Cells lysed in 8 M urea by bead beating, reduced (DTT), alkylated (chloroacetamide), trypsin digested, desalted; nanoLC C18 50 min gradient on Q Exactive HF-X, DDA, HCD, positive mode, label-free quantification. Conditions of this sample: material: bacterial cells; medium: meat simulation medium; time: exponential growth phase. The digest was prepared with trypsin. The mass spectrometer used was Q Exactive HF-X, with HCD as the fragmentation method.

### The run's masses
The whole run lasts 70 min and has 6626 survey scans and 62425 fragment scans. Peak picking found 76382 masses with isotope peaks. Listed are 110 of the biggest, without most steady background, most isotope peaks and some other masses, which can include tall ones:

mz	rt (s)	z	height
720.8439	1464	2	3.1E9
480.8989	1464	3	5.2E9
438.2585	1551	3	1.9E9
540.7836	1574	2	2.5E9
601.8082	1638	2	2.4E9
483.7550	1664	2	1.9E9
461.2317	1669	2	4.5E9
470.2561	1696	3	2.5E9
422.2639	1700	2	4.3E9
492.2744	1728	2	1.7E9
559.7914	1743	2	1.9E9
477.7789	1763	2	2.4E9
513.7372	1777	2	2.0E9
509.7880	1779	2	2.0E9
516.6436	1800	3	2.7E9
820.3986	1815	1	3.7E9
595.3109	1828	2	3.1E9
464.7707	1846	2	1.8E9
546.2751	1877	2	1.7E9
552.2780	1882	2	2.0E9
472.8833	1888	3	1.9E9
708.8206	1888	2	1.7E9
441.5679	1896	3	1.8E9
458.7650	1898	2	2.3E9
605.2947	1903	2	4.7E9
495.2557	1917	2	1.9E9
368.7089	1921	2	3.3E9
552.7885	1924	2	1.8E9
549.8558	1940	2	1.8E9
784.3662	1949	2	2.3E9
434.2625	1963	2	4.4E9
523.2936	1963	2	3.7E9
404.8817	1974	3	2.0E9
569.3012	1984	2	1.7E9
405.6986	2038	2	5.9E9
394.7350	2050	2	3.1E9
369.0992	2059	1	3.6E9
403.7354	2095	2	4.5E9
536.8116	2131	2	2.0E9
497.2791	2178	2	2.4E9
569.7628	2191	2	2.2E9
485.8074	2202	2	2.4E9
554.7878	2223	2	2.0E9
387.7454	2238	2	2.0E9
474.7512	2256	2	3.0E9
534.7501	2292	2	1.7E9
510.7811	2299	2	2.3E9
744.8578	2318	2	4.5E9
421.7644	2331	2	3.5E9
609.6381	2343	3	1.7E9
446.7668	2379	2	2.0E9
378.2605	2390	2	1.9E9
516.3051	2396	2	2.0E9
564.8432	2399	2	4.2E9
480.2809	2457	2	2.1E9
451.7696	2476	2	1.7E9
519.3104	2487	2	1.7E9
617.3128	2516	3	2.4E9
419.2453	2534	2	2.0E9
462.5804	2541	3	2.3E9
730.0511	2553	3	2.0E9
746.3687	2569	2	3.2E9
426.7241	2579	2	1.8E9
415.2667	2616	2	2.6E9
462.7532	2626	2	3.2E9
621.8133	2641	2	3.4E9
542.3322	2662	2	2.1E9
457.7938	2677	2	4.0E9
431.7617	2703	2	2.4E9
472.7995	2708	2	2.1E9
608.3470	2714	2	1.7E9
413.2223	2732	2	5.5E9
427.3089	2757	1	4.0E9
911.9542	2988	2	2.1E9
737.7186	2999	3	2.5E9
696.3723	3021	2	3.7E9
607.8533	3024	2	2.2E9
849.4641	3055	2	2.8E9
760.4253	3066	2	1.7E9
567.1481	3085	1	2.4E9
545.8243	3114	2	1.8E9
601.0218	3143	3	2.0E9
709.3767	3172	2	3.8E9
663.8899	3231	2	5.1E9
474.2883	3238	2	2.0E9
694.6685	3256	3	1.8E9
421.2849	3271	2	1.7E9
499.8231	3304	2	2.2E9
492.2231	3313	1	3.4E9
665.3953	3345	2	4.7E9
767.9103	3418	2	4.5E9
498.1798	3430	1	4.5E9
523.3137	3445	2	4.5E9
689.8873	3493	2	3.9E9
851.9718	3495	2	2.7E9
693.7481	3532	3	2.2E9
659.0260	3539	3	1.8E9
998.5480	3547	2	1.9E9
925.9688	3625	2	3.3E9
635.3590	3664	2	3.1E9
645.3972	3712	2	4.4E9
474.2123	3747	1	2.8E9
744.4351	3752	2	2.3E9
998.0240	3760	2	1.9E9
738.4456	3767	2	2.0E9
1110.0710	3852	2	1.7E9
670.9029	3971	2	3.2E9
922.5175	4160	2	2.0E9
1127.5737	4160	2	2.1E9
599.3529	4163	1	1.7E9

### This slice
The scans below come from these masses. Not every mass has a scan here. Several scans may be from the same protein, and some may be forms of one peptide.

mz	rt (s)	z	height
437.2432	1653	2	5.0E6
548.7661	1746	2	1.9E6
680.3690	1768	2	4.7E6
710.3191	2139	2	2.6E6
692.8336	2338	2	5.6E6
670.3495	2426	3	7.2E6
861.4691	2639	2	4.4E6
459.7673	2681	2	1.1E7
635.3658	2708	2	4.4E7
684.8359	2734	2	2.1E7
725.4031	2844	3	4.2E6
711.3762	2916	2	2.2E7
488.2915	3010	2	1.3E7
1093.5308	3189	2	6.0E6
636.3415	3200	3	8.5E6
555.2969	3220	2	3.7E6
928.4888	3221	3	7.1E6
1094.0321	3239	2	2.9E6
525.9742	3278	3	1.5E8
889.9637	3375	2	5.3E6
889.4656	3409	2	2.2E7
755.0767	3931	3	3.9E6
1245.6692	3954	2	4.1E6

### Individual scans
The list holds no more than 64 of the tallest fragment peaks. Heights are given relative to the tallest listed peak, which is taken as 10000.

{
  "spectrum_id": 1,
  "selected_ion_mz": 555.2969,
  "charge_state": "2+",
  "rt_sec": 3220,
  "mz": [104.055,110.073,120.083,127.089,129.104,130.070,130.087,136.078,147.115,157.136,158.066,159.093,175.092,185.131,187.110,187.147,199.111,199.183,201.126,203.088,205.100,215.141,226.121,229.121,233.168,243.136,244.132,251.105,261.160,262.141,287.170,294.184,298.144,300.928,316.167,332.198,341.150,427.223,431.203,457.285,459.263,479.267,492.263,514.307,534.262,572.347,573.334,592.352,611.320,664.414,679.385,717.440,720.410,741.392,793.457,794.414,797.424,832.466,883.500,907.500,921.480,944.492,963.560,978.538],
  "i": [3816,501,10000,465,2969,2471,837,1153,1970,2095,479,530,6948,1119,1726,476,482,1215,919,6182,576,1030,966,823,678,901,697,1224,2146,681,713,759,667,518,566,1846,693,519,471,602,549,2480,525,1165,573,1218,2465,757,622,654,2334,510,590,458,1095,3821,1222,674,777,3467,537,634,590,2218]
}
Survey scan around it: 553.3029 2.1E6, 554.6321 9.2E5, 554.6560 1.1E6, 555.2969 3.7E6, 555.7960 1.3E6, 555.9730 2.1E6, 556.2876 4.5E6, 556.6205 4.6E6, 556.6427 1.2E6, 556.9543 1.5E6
Peak identities: 147.12 y1 | 261.16 y2 | 332.20 y3 | 479.27 y4 | 592.35 y5 | 679.39 y6 | 794.41 y7 | 907.50 y8 | 978.54 y9 | 203.09 b2 | 431.20 b4 | 129.10 y1-H2O | 130.09 y1-NH3 | 244.13 y2-NH3 | 175.09 a2 | 157.14 int. AL-CO | 185.13 int. AL | 201.13 int. SI | 229.12 int. LD | 104.06 M immonium | 120.08 F immonium
ID: MALDSIFANK, 99%

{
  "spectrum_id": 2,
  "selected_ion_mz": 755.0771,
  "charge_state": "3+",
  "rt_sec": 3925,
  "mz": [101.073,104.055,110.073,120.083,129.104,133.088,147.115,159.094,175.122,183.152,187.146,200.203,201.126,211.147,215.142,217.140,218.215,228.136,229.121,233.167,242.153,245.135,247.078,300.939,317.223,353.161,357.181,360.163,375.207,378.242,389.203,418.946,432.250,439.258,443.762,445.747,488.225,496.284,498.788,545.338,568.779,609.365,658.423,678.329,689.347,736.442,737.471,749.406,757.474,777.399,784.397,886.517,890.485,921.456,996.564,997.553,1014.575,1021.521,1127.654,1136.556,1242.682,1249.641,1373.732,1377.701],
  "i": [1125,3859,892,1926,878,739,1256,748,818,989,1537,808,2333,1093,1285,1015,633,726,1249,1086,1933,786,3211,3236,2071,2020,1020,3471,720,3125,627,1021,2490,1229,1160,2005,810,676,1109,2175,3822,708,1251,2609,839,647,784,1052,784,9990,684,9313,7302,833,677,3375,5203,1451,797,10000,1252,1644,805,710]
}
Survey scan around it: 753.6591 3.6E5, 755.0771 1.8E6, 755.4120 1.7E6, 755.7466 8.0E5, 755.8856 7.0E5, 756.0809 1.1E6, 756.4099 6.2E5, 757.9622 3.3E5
Peak identities: 147.12 y1 | 317.22 y3 | 432.25 y4 | 545.34 y5 | 658.42 y6 | 378.24 y7²⁺ | 886.52 y8 | 443.76 y8²⁺ | 1014.58 y9 | 1127.65 y10 | 1242.68 y11 | 1373.73 y12 | 353.16 b3 | 678.33 b6 | 777.40 b7 | 389.20 b7²⁺ | 890.49 b8 | 445.75 b8²⁺ | 1021.52 b9 | 1136.56 b10 | 568.78 b10²⁺ | 1249.64 b11 | 1377.70 b12 | 689.35 b12²⁺ | 129.10 y1-H2O | 737.47 y7-H2O | 996.56 y9-H2O | 997.55 y9-NH3 | 498.79 y9-H2O²⁺ | 749.41 precursor-NH3³⁺ | 183.15 int. PL-CO | 201.13 int. DL-CO | 211.15 int. PL | 217.14 int. IM-CO | 229.12 int. DL | 242.15 int. IQ | 245.14 int. IM | 247.08 int. MD | 357.18 int. DIQ | 360.16 int. IMD | 439.26 int. PLLD | 488.23 int. MDIQ | 496.28 int. PLLDG | 609.37 int. PLLDGL | 101.07 Q immonium | 104.06 M immonium | 110.07 H immonium
ID: SQHPDLVIMDIQMPLLDGLK, 99%

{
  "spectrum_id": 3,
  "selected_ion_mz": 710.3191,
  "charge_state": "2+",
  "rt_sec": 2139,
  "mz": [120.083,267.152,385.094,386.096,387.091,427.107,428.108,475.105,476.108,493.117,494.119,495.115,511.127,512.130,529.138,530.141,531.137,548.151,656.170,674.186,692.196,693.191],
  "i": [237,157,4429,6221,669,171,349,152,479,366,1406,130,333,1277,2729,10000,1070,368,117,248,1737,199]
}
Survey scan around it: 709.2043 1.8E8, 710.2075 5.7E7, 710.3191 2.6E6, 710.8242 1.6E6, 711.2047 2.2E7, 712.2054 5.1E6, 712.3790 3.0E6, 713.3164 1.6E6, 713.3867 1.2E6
Peak identities: 267.15 a2 | 120.08 F immonium
ID: FFNQNEYQDSK, 60%

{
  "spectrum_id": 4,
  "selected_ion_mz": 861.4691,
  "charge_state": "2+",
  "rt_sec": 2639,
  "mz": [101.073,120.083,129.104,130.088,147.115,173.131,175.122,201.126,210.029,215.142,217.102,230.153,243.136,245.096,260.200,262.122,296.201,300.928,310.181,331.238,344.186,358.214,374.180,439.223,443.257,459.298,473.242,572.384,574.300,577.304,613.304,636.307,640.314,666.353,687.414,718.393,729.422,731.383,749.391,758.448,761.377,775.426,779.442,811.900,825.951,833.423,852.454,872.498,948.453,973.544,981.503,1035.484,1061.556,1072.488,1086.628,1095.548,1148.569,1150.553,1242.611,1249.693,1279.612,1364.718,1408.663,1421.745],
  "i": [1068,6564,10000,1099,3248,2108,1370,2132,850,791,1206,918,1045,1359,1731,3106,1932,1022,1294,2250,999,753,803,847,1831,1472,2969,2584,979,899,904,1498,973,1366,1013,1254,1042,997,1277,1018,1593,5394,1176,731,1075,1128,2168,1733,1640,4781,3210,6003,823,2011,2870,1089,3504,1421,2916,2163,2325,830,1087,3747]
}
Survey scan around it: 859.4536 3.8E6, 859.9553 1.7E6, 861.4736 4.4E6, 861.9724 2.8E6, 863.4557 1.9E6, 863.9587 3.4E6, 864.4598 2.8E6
Peak identities: 147.12 y1 | 260.20 y2 | 331.24 y3 | 459.30 y4 | 572.38 y5 | 687.41 y6 | 758.45 y7 | 872.50 y8 | 973.54 y9 | 1086.63 y10 | 1249.69 y11 | 1364.72 y12 | 1421.75 y13 | 775.43 y14²⁺ | 825.95 y15²⁺ | 358.21 b4 | 473.24 b5 | 636.31 b6 | 749.39 b7 | 1150.55 b11 | 129.10 y1-H2O | 130.09 y1-NH3 | 731.38 b7-H2O | 101.07 Q immonium
ID: ATKGDYLTNADIQALK, 99%

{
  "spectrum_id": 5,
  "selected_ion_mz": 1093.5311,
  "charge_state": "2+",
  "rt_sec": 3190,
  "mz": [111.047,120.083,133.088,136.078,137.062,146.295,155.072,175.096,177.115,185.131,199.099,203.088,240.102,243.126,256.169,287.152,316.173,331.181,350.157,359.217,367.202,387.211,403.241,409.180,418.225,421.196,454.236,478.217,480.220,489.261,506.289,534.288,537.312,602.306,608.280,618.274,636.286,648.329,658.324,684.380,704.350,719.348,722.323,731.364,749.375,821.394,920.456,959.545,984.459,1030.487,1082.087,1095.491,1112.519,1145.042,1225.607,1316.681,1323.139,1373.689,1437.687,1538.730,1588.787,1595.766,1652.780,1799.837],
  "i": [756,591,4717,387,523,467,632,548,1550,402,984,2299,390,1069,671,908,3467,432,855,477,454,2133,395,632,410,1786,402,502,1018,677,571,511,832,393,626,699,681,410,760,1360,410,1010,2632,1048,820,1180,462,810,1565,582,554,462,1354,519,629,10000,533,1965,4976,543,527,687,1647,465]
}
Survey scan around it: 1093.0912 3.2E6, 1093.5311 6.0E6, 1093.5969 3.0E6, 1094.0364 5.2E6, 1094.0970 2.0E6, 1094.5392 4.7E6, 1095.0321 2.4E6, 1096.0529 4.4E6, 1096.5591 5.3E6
Peak identities: 409.18 y3 | 480.22 y4 | 608.28 y5 | 722.32 y6 | 821.39 y7 | 984.46 y8 | 1112.52 y9 | 1225.61 y10 | 1437.69 y12 | 719.35 y12²⁺ | 1538.73 y13 | 1595.77 y14 | 1652.78 y15 | 1799.84 y16 | 203.09 b2 | 316.17 b3 | 387.21 b4 | 648.33 b7 | 749.38 b8 | 658.32 y6-CH4SO | 920.46 y8-CH4SO | 1095.49 y9-NH3 | 1373.69 y12-CH4SO | 1588.79 y15-CH4SO | 731.36 b8-H2O | 359.22 a4 | 185.13 int. AI | 256.17 int. AIA | 403.24 int. AIAF | 454.24 int. PDIQ | 120.08 F immonium | 136.08 Y immonium
ID: MAIAFGGTPDIQYVNQAM[+15.9949]DK, 99%

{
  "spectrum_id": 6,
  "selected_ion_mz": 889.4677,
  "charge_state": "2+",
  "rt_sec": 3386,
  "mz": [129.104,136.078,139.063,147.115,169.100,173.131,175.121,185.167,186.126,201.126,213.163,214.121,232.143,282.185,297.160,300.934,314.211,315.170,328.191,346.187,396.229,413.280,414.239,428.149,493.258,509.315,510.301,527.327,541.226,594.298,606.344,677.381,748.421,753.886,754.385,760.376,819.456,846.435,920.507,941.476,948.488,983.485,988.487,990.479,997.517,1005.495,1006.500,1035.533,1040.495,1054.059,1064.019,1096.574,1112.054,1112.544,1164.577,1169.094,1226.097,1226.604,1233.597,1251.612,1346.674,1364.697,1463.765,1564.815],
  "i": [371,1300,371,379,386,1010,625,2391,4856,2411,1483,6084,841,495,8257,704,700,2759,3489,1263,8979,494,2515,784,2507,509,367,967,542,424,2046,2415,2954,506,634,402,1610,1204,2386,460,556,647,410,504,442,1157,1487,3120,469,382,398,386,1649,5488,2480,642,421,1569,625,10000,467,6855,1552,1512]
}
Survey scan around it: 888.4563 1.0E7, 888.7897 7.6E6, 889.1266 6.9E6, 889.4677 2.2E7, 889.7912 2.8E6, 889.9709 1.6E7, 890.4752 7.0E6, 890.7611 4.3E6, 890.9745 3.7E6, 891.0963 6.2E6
Peak identities: 175.12 y1 | 232.14 y2 | 346.19 y3 | 493.26 y4 | 606.34 y5 | 677.38 y6 | 748.42 y7 | 819.46 y8 | 920.51 y9 | 1035.53 y10 | 1164.58 y11 | 1251.61 y12 | 1364.70 y13 | 1463.77 y14 | 1564.82 y15 | 214.12 b2 | 315.17 b3 | 414.24 b4 | 527.33 b5 | 1233.60 y12-H2O | 1346.67 y13-H2O | 297.16 b3-H2O | 396.23 b4-H2O | 509.32 b5-H2O | 510.30 b5-NH3 | 941.48 b9-H2O | 186.13 a2 | 173.13 int. VT-CO | 185.17 int. VI-CO | 201.13 int. VT | 213.16 int. VI | 314.21 int. TVI | 413.28 int. VTVI
ID: NVTVISEDTAAALFNGR, 99%

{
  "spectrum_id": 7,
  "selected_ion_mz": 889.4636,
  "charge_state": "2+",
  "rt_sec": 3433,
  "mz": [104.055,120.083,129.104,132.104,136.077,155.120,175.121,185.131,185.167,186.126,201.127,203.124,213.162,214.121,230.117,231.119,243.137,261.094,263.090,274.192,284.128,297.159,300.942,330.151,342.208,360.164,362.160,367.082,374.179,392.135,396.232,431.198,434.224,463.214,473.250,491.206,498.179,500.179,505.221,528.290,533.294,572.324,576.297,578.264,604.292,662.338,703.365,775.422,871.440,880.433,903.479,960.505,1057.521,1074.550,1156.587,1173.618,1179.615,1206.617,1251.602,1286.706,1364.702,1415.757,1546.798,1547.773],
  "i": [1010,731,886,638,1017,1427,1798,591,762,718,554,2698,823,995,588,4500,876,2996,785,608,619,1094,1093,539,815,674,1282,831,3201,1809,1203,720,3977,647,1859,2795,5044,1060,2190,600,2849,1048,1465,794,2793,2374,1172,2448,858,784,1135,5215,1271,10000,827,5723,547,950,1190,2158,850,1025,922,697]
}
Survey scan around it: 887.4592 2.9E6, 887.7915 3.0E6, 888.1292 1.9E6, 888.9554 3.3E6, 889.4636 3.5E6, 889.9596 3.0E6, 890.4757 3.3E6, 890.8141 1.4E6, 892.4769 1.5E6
Peak identities: 175.12 y1 | 274.19 y2 | 434.22 y3 | 533.29 y4 | 662.34 y5 | 775.42 y6 | 903.48 y7 | 960.51 y8 | 1074.55 y9 | 1173.62 y10 | 1286.71 y11 | 1415.76 y12 | 1546.80 y13 | 231.12 b2 | 362.16 b3 | 491.21 b4 | 604.29 b5 | 703.37 b6 | 1057.52 y9-NH3 | 1156.59 y10-NH3 | 203.12 a2 | 463.21 a4 | 576.30 a5 | 185.17 int. LV-CO | 186.13 int. VN-CO | 213.16 int. LV | 214.12 int. VN | 243.14 int. EL | 261.09 int. ME | 263.09 int. MM | 342.21 int. ELV | 374.18 int. MEL | 392.14 int. MME | 473.25 int. MELV | 505.22 int. MMEL | 104.06 M immonium
ID: VMMELVNGQLEVC[+57.0215]VR selected as M+1, 90%

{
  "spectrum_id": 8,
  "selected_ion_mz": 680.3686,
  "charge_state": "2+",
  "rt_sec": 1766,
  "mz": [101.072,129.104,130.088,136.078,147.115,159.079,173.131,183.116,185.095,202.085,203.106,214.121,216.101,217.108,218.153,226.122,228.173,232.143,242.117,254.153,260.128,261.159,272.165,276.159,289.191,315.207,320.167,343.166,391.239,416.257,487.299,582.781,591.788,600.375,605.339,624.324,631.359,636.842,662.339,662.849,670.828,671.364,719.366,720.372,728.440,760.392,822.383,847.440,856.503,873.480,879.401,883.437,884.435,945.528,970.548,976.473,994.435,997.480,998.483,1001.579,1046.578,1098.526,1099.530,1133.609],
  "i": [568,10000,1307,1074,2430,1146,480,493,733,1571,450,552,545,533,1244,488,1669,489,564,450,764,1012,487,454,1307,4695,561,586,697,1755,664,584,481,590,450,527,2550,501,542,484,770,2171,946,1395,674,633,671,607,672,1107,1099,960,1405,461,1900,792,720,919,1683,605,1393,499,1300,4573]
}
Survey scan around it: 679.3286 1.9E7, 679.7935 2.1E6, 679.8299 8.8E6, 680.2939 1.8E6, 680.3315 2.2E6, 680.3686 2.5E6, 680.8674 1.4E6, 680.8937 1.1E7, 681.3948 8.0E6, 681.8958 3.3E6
Peak identities: 147.12 y1 | 261.16 y2 | 631.36 y5 | 760.39 y6 | 873.48 y7 | 1001.58 y8 | 129.10 y1-H2O | 130.09 y1-NH3 | 203.11 a2 | 671.36 precursor-H2O²⁺ | 101.07 Q immonium
ID: ETQKLEEQLNK, 90%
Likely co-fragmented peptide: VKYNQQLATPAK (2+), giving 218.15 y2 | 228.17 b2 | 315.21 y3 | 391.24 b3 | 416.26 y4 | 728.44 y7 | 856.50 y8 | 945.53 b8 | 970.55 y9 | 1046.58 b9 | 1133.61 y10

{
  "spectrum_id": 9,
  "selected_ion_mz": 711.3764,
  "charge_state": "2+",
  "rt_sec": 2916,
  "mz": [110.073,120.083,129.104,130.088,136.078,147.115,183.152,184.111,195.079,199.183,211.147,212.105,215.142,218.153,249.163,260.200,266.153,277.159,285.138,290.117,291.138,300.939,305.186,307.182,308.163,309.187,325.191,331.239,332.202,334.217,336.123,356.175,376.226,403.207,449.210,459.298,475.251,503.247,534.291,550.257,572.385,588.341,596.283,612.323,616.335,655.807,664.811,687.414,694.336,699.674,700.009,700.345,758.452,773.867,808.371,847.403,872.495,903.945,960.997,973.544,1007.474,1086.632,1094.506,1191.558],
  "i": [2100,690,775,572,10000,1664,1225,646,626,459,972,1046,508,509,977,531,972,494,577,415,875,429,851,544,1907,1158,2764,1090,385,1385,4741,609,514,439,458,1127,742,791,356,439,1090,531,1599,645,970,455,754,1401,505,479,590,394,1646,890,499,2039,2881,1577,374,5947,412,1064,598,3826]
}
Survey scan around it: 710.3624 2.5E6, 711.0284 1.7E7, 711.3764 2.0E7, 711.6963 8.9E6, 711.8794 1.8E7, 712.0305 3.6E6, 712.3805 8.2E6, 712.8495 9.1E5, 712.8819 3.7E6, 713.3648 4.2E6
Against scan 4, this peptide measures about 300.19 Da lighter. Shared peaks include scan 4's y3, y4, y5, y6, y7, y8, y9 and y10. Moved by the same mass: scan 4's b6 to 336.12 (b3 here), b7 to 449.21 (b4 here).
Peak identities: 147.12 y1 | 260.20 y2 | 331.24 y3 | 459.30 y4 | 572.39 y5 | 687.41 y6 | 758.45 y7 | 872.50 y8 | 973.54 y9 | 1086.63 y10 | 336.12 b3 | 449.21 b4 | 550.26 b5 | 129.10 y1-H2O | 130.09 y1-NH3 | 215.14 int. LT | 249.16 int. YL-CO | 277.16 int. YL | 136.08 Y immonium
ID: GDYLTNADIQALK, 99%
Likely co-fragmented peptide: NPIIFAFHPSAQNC[+57.0215]SAASAK (3+), giving 212.11 b2 | 218.15 y2 | 305.19 y3 | 325.19 b3 | 376.23 y4 | 808.37 y8 | 1007.47 y10 | 1094.51 y11 | 1191.56 y12

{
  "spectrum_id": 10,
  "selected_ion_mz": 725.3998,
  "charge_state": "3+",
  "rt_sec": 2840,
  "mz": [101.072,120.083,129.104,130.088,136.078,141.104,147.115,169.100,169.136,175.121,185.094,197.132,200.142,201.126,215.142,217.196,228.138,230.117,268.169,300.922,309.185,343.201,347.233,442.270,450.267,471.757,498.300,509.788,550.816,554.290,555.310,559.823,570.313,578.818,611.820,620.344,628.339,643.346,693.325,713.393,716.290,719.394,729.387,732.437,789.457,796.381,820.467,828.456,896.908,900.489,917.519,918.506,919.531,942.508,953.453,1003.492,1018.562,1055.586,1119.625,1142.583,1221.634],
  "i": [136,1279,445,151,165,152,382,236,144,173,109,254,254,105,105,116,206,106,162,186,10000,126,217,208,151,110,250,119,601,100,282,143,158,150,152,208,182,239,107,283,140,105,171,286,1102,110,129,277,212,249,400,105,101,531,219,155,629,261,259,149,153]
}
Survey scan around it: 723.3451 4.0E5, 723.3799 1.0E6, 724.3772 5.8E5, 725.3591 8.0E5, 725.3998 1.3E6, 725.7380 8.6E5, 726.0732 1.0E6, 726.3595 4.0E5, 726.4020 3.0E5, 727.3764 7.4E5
Peak identities: 147.12 y1 | 347.23 y3 | 732.44 y7 | 789.46 y8 | 917.52 y9 | 1018.56 y10 | 509.79 y10²⁺ | 1119.63 y11 | 343.20 b3 | 442.27 b4 | 628.34 b6 | 729.39 b7 | 828.46 b8 | 942.51 b9 | 471.76 b9²⁺ | 1055.59 b10 | 578.82 b11²⁺ | 129.10 y1-H2O | 130.09 y1-NH3 | 900.49 y9-NH3 | 570.31 b11-NH3²⁺ | 620.34 b12-H2O²⁺ | 719.39 precursor-H2O³⁺ | 101.07 Q immonium
ID: KDVVGETVNLTTQGGTNLSLK, 90%

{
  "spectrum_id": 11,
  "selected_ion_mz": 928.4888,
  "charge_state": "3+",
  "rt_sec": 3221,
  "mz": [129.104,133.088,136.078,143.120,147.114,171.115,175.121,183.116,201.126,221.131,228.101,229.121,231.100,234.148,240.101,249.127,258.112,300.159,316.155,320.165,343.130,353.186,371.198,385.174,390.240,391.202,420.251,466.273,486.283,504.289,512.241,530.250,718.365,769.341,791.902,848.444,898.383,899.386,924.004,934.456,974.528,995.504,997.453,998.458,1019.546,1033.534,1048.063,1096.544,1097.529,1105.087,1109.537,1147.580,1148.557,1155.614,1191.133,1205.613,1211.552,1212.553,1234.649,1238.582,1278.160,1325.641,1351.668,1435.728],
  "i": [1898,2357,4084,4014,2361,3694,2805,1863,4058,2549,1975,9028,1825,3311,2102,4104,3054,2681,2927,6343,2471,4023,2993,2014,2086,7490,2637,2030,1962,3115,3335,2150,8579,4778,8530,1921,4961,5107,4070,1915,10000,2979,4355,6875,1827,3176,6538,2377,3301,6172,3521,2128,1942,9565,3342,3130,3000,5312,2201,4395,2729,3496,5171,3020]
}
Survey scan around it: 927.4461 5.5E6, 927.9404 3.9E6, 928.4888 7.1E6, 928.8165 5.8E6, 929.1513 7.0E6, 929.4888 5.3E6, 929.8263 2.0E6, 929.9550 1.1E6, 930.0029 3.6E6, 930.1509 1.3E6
Peak identities: 147.11 y1 | 234.15 y2 | 420.25 y4 | 1019.55 y9 | 1205.61 y11 | 924.00 y17²⁺ | 974.53 y18²⁺ | 1048.06 y19²⁺ | 1105.09 y20²⁺ | 1155.61 y21²⁺ | 1191.13 y22²⁺ | 1234.65 y23²⁺ | 1278.16 y24²⁺ | 229.12 b2 | 316.16 b3 | 129.10 y1-H2O | 385.17 b4-H2O | 995.50 b19-NH3²⁺ | 201.13 a2
ID: LDSSATNFTSLTIQVADKNDIESVSK, 90%
Likely co-fragmented peptide: GIETELDVVEGM[+15.9949]QFDR (2+), giving 171.12 b2 | 175.12 y1 | 300.16 b3 | 530.25 b5 | 769.34 y6 | 898.38 y7 | 997.45 y8 | 1211.55 y10

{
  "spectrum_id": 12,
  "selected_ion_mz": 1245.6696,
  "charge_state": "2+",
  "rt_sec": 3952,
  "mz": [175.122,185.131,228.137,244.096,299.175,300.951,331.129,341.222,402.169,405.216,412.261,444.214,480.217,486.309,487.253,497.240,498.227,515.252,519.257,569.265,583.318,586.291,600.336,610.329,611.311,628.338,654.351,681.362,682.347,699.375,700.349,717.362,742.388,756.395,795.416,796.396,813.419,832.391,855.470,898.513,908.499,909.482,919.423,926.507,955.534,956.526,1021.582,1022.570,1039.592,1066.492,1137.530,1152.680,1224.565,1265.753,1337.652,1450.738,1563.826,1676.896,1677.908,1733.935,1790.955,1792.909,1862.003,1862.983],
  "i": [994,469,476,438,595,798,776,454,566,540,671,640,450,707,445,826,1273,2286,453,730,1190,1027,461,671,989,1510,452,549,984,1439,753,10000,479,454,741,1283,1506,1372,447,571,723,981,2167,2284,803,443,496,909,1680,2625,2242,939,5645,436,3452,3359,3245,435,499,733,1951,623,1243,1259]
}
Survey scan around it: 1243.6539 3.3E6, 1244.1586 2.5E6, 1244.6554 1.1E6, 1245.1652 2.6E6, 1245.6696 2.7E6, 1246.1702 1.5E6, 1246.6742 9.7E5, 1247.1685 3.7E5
Peak identities: 175.12 y1 | 405.22 y3 | 519.26 y4 | 717.36 y6 | 832.39 y7 | 919.42 y8 | 1066.49 y9 | 1137.53 y10 | 1224.57 y11 | 1337.65 y12 | 1450.74 y13 | 1563.83 y14 | 1676.90 y15 | 1733.94 y16 | 1790.96 y17 | 1862.00 y18 | 185.13 b2 | 515.25 b5 | 628.34 b6 | 699.38 b7 | 756.40 b8 | 813.42 b9 | 926.51 b10 | 1039.59 b11 | 1152.68 b12 | 1265.75 b13 | 497.24 b5-H2O | 498.23 b5-NH3 | 610.33 b6-H2O | 611.31 b6-NH3 | 681.36 b7-H2O | 682.35 b7-NH3 | 795.42 b9-H2O | 796.40 b9-NH3 | 908.50 b10-H2O | 909.48 b10-NH3 | 1021.58 b11-H2O | 1022.57 b11-NH3 | 898.51 a10 | 228.14 int. NL | 244.10 int. EN | 299.18 int. NLA | 331.13 int. SEN | 341.22 int. GGII | 402.17 int. ASEN | 444.21 int. SENL | 1677.91 y15 isotope
ID: IASENLAGGIILLSAFSDPTNTER selected as M+1, 99%

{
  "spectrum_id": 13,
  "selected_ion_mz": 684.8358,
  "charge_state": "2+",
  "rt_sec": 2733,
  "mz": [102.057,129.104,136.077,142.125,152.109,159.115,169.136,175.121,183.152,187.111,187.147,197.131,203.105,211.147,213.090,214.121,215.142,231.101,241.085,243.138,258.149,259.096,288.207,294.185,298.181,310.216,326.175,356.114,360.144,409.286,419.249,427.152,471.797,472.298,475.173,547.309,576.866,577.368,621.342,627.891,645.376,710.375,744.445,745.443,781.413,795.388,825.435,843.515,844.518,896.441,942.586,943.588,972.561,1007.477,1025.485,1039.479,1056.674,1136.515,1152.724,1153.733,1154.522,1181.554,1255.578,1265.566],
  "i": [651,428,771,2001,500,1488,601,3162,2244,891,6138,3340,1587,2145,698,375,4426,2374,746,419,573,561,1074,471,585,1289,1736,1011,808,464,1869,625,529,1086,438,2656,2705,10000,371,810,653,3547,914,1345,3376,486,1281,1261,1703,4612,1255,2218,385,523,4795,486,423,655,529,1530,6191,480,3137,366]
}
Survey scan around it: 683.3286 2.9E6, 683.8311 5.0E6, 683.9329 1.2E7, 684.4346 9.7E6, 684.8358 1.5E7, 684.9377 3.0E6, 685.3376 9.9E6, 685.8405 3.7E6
Peak identities: 175.12 y1 | 288.21 y2 | 419.25 y3 | 547.31 y4 | 710.38 y5 | 781.41 y6 | 896.44 y7 | 1025.49 y8 | 1154.52 y9 | 1255.58 y10 | 215.14 b2 | 1007.48 y8-H2O | 1136.52 y9-H2O | 197.13 b2-H2O | 326.18 b3-H2O | 187.15 a2 | 203.11 int. TE-CO | 213.09 int. TE-H2O | 231.10 int. TE | 241.09 int. EE-H2O | 259.10 int. EE | 360.14 int. TEE | 475.17 int. TEED | 102.06 E immonium | 136.08 Y immonium
ID: ITEEDAYQMIR, 99%
Likely co-fragmented peptide: LTPIVVVNKIDR (2+), giving 645.38 y5 | 744.45 y6 | 843.52 y7 | 942.59 y8 | 1152.72 y10

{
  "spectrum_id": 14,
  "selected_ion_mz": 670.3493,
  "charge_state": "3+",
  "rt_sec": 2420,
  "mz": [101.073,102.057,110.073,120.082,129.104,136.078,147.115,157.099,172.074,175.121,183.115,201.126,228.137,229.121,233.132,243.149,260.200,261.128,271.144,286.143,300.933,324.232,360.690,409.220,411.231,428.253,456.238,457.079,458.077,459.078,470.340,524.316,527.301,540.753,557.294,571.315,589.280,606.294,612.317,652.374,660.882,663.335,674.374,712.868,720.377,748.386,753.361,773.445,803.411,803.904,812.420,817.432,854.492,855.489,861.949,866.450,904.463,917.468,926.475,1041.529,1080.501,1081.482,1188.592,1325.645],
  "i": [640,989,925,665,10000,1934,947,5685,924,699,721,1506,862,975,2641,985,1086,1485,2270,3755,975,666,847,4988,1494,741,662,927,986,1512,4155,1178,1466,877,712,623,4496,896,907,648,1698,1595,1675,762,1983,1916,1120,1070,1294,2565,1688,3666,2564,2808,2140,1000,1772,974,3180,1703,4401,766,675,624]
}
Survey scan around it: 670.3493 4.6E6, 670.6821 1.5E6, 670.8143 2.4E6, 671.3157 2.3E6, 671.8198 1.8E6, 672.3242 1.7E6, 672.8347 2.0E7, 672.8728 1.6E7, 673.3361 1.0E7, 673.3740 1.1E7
Peak identities: no ion series assigned
ID: not identified

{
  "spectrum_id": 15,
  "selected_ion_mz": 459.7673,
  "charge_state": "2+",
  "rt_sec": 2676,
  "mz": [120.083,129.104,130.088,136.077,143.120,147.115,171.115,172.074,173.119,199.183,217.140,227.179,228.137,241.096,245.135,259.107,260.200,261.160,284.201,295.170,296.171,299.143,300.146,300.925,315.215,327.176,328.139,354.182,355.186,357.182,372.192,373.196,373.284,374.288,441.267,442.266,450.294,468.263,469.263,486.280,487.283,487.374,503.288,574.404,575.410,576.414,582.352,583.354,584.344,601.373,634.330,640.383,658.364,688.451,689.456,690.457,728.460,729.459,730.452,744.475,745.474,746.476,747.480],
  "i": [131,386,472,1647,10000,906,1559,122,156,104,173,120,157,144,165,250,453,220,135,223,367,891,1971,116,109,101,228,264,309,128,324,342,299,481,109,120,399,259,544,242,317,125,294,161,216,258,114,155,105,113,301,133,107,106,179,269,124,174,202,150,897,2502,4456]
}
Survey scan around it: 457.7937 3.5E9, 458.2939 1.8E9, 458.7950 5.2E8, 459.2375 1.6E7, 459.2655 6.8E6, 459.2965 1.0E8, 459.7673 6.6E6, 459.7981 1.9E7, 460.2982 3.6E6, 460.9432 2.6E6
Peak identities: 147.12 y1 | 261.16 y2 | 503.29 y4 | 634.33 y5 | 171.12 b2 | 284.20 b3 | 129.10 y1-H2O | 130.09 y1-NH3 | 372.19 y3-H2O | 143.12 a2 | 357.18 int. IEN
ID: GILMIENK selected as M+1, 60%

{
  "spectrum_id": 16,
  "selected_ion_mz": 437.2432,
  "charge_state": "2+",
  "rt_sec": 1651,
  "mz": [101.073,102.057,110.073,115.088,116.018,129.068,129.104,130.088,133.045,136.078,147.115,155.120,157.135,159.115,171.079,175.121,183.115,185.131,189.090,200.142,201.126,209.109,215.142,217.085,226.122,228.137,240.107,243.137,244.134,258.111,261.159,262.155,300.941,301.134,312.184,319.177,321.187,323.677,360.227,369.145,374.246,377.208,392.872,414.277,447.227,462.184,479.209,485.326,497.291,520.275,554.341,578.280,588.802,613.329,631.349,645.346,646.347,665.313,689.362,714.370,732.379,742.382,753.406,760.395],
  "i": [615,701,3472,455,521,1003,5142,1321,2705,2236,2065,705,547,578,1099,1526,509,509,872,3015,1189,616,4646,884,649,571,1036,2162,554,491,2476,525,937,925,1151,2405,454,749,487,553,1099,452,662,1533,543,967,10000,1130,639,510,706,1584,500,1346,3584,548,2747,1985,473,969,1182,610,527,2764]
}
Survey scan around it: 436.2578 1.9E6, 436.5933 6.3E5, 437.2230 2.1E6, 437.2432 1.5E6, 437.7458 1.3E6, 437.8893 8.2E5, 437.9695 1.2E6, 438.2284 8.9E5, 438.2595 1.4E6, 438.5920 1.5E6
Against scan 8, the neutral mass is about 486.25 Da lighter. The peaks in common include that scan's y1, y2, y5 and y6.
Peak identities: 147.12 y1 | 261.16 y2 | 374.25 y3 | 631.35 y5 | 760.40 y6 | 243.14 b2 | 613.33 b5 | 129.10 y1-H2O | 130.09 y1-NH3 | 244.13 y2-NH3 | 742.38 y6-H2O | 215.14 a2 | 101.07 Q immonium | 102.06 E immonium
ID: LEEQLNK, 99%
Likely co-fragmented peptide: KTALAC[+57.0215]SVC[+57.0215]GSR (3+), giving 175.12 y1 | 262.16 y2 | 319.18 y3 | 414.28 b4 | 479.21 y4 | 578.28 y5 | 645.35 b6 | 665.31 y6 | 732.38 b7

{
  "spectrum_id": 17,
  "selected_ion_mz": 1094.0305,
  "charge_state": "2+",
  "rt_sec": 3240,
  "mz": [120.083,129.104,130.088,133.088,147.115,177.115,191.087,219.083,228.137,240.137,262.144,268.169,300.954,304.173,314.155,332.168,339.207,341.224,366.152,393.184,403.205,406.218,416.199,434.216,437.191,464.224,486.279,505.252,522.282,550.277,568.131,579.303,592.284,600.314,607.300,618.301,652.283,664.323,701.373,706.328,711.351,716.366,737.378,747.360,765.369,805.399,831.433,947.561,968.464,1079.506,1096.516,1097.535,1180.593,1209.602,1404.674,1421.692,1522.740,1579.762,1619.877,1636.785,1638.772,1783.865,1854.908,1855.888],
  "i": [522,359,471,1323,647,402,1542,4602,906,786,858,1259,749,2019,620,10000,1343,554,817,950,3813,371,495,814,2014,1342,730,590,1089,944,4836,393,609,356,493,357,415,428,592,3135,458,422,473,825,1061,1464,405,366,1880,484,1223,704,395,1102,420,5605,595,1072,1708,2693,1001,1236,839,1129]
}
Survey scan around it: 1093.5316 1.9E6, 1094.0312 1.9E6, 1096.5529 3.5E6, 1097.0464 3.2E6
Peak identities: 147.12 y1 | 262.14 y2 | 393.18 y3 | 464.22 y4 | 592.28 y5 | 706.33 y6 | 805.40 y7 | 968.46 y8 | 1096.52 y9 | 1209.60 y10 | 1421.69 y12 | 711.35 y12²⁺ | 1522.74 y13 | 1579.76 y14 | 1636.79 y15 | 1783.87 y16 | 1854.91 y17 | 219.08 b2 | 332.17 b3 | 403.21 b4 | 550.28 b5 | 607.30 b6 | 664.32 b7 | 765.37 b8 | 129.10 y1-H2O | 130.09 y1-NH3 | 1079.51 y9-NH3 | 1404.67 y12-NH3 | 268.17 b3-CH4SO | 314.16 b3-H2O | 339.21 b4-CH4SO | 486.28 b5-CH4SO | 701.37 b8-CH4SO | 747.36 b8-H2O | 191.09 a2 | 304.17 a3 | 522.28 a5 | 579.30 a6 | 737.38 a8 | 120.08 F immonium
ID: M[+15.9949]AIAFGGTPDIQYVNQAMDK selected as M+1, 99%

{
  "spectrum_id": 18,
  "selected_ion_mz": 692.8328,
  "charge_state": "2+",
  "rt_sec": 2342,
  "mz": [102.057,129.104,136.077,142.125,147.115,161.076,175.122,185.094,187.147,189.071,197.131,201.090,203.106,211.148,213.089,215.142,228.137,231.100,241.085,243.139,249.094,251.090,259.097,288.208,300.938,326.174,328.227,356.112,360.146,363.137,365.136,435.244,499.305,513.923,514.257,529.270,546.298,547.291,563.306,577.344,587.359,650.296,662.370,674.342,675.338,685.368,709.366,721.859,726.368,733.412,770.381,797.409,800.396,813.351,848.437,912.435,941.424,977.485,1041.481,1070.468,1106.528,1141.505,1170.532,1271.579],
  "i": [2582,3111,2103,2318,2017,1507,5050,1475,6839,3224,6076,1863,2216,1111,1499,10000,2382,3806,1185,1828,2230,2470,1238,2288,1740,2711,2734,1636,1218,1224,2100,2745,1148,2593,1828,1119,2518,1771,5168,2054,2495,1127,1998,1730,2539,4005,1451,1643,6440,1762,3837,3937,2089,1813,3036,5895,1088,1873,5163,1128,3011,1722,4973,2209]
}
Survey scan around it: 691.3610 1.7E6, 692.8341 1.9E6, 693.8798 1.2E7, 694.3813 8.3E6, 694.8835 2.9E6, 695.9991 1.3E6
Compared with scan 13, this peptide measures about 15.99 Da heavier. Recurring here: that scan's b2, y1 and y2. Shifted by that mass: that scan's y3 to 435.24, y4 to 563.31, y5 to 726.37, y6 to 797.41, y7 to 912.44.
Peak identities: 175.12 y1 | 288.21 y2 | 435.24 y3 | 563.31 y4 | 726.37 y5 | 797.41 y6 | 912.44 y7 | 1041.48 y8 | 1170.53 y9 | 1271.58 y10 | 215.14 b2 | 499.31 y4-CH4SO | 662.37 y5-CH4SO | 733.41 y6-CH4SO | 848.44 y7-CH4SO | 977.49 y8-CH4SO | 1106.53 y9-CH4SO | 197.13 b2-H2O | 326.17 b3-H2O | 187.15 a2 | 203.11 int. TE-CO | 213.09 int. TE-H2O | 231.10 int. TE | 241.09 int. EE-H2O | 259.10 int. EE | 360.15 int. TEE | 102.06 E immonium | 136.08 Y immonium
ID: ITEEDAYQM[+15.9949]IR, 99%

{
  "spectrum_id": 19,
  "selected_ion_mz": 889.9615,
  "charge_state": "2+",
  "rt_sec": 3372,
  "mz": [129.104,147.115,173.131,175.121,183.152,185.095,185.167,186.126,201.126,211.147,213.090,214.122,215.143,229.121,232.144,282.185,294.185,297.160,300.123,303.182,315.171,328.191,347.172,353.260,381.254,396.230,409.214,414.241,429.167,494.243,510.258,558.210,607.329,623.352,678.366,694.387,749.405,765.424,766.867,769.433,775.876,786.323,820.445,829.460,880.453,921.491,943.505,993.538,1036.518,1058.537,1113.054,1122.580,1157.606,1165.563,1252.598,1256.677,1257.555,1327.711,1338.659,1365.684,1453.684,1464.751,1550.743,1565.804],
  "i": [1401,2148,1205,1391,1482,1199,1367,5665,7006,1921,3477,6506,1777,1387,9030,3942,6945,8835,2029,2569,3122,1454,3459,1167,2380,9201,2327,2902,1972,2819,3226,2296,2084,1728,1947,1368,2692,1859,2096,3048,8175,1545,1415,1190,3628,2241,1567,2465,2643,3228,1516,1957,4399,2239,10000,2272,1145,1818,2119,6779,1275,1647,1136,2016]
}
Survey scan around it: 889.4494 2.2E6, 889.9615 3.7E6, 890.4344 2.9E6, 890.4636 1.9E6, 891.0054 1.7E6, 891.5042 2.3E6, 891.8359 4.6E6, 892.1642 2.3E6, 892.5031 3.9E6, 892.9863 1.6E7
Compared with scan 6, the neutral mass is about 0.99 Da heavier. Shared peaks include scan 6's b2, b3, b4, y1 and y2. Shifted by that mass: that scan's y3 to 347.17, y4 to 494.24, y5 to 607.33, y6 to 678.37, y7 to 749.41.
Peak identities: 175.12 y1 | 232.14 y2 | 347.17 y3 | 494.24 y4 | 607.33 y5 | 678.37 y6 | 749.41 y7 | 820.45 y8 | 921.49 y9 | 1036.52 y10 | 1165.56 y11 | 1252.60 y12 | 1365.68 y13 | 1464.75 y14 | 1565.80 y15 | 214.12 b2 | 315.17 b3 | 414.24 b4 | 297.16 b3-H2O | 396.23 b4-H2O | 186.13 a2 | 173.13 int. VT-CO | 201.13 int. VT
ID: NVTVISEDTAAALFN[+0.9840]GR, 99%

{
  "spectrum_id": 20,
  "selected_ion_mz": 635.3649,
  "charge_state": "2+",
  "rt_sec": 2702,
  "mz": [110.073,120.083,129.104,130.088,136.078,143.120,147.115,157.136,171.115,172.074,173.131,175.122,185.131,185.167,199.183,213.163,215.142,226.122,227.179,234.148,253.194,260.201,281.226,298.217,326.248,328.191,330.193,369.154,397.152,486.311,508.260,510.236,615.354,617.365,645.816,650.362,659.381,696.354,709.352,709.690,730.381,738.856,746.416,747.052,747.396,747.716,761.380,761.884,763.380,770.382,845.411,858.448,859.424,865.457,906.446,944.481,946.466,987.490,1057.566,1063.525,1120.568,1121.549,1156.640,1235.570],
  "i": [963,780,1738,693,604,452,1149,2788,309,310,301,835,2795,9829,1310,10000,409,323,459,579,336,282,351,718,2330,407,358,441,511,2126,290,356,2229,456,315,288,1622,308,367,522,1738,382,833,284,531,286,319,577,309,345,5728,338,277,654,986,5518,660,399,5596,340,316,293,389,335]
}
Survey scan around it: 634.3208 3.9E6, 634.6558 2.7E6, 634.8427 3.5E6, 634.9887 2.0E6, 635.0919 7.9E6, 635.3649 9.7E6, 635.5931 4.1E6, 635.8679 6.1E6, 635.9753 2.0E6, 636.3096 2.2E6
Peak identities: 175.12 y1 | 486.31 y4 | 615.35 y5 | 730.38 y6 | 845.41 y7 | 944.48 y8 | 1057.57 y9 | 1156.64 y10 | 213.16 b2 | 326.25 b3 | 185.17 a2 | 215.14 int. IT | 328.19 int. IVD
ID: IVIVDDEPITR, 99%

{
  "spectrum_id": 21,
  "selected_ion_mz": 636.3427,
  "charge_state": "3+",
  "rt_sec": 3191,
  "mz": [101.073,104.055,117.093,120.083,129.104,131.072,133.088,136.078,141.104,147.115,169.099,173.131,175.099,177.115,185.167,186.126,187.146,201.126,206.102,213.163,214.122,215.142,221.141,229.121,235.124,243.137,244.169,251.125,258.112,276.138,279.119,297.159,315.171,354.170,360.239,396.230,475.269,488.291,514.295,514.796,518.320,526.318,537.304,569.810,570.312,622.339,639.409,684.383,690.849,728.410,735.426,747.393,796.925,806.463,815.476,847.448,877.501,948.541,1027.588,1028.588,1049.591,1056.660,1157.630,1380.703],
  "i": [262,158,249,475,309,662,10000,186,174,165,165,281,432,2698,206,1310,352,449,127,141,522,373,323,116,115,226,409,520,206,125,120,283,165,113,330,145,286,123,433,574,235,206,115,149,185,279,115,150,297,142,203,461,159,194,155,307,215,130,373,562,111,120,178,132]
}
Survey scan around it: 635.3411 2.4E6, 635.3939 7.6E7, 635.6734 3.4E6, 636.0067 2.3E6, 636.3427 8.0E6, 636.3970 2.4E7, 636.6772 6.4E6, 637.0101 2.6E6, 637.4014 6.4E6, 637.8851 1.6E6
Compared with scan 19, this peptide measures about 128.10 Da heavier. Shared peaks include scan 19's b2 and b3. Moved by the same mass: scan 19's y2 to 360.24 (y3 here), y3 to 475.27 (y4 here), y4 to 622.34 (y5 here), y5 to 735.43 (y6 here), y6 to 806.46 (y7 here).
Peak identities: 147.12 y1 | 360.24 y3 | 475.27 y4 | 622.34 y5 | 735.43 y6 | 806.46 y7 | 877.50 y8 | 948.54 y9 | 1049.59 y10 | 1380.70 y13 | 690.85 y13²⁺ | 747.39 y14²⁺ | 796.93 y15²⁺ | 847.45 y16²⁺ | 214.12 b2 | 315.17 b3 | 129.10 y1-H2O | 297.16 b3-H2O | 396.23 b4-H2O | 186.13 a2 | 120.08 F immonium
ID: NVTVISEDTAAALFN[+0.9840]GRK, 99%

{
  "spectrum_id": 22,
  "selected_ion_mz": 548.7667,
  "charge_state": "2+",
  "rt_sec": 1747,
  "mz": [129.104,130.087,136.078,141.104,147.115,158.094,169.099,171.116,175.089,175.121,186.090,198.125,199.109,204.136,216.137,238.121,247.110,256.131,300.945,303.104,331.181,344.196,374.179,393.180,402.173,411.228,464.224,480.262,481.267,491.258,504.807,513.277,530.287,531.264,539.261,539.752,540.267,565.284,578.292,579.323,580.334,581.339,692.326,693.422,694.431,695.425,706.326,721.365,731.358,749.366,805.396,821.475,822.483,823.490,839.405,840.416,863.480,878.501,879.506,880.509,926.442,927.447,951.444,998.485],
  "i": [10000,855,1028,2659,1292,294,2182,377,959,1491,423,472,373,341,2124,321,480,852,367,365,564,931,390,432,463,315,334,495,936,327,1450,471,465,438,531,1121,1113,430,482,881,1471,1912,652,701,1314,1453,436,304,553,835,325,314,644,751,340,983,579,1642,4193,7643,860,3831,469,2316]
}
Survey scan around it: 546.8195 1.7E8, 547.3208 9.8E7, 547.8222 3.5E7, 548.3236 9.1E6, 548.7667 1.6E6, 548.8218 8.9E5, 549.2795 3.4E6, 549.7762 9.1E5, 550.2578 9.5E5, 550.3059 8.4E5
Peak identities: 147.12 y1 | 393.18 y3 | 464.22 y4 | 706.33 y6 | 805.40 y7 | 129.10 y1-H2O | 130.09 y1-NH3 | 951.44 y8-NH3 | 374.18 b3-NH3 | 539.75 precursor-H2O²⁺ | 136.08 Y immonium
ID: QYVNQAMDK, 80%

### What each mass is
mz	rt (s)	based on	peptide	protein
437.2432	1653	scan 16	LEEQLNK	ANTAR domain-containing response regulator (A0AAW9K3L4)
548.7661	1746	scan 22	QYVNQAMDK (uncertain)	ABC transporter permease (A0AAW9JVH0), if the peptide is right
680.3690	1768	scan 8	ETQKLEEQLNK	ANTAR domain-containing response regulator (A0AAW9K3L4)
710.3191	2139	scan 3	FFNQNEYQDSK (uncertain)	ABC transporter permease (A0AAW9JVH0), if the peptide is right
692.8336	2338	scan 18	ITEEDAYQM[+15.9949]IR	ANTAR domain-containing response regulator (A0AAW9K3L4)
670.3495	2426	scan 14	unlabelled	-
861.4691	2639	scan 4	ATKGDYLTNADIQALK	ABC transporter permease (A0AAW9JVH0)
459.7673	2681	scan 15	GILMIENK selected as M+1 (uncertain)	ANTAR domain-containing response regulator (A0AAW9K3L4), if the peptide is right
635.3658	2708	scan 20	IVIVDDEPITR	ANTAR domain-containing response regulator (A0AAW9K3L4)
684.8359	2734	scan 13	ITEEDAYQMIR	ANTAR domain-containing response regulator (A0AAW9K3L4)
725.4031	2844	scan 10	KDVVGETVNLTTQGGTNLSLK	ABC transporter permease (A0AAW9JVH0)
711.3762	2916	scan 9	GDYLTNADIQALK	ABC transporter permease (A0AAW9JVH0)
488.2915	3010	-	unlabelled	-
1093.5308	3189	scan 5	MAIAFGGTPDIQYVNQAM[+15.9949]DK	ABC transporter permease (A0AAW9JVH0)
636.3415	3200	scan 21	NVTVISEDTAAALFN[+0.9840]GRK	ABC transporter permease (A0AAW9JVH0)
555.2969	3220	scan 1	MALDSIFANK	ABC transporter permease (A0AAW9JVH0)
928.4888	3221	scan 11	LDSSATNFTSLTIQVADKNDIESVSK	ABC transporter permease (A0AAW9JVH0)
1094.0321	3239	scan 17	M[+15.9949]AIAFGGTPDIQYVNQAMDK selected as M+1	ABC transporter permease (A0AAW9JVH0)
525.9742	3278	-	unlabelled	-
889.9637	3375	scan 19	NVTVISEDTAAALFN[+0.9840]GR	ABC transporter permease (A0AAW9JVH0)
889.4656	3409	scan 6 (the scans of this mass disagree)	NVTVISEDTAAALFNGR	ABC transporter permease (A0AAW9JVH0)
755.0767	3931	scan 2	SQHPDLVIMDIQMPLLDGLK	ANTAR domain-containing response regulator (A0AAW9K3L4)
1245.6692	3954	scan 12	IASENLAGGIILLSAFSDPTNTER selected as M+1	ANTAR domain-containing response regulator (A0AAW9K3L4)

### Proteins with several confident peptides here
- Scans 1, 4, 5, 6, 9, 10, 11, 17, 19 and 21: 8 peptides of ABC transporter permease (RAK27_02265, A0AAW9JVH0). These scans cover residues 9-18, 69-84, 111-130, 148-185 and 220-245 of its 408 residues. Scans 3 and 22 may belong here too.
- Scans 2, 8, 12, 13, 16, 18 and 20: 6 peptides of ANTAR domain-containing response regulator (RAK27_04040, A0AAW9K3L4). These scans cover residues 5-15, 45-64, 69-92, 124-134 and 158-168 of its 190 residues. Scan 15 may belong here too.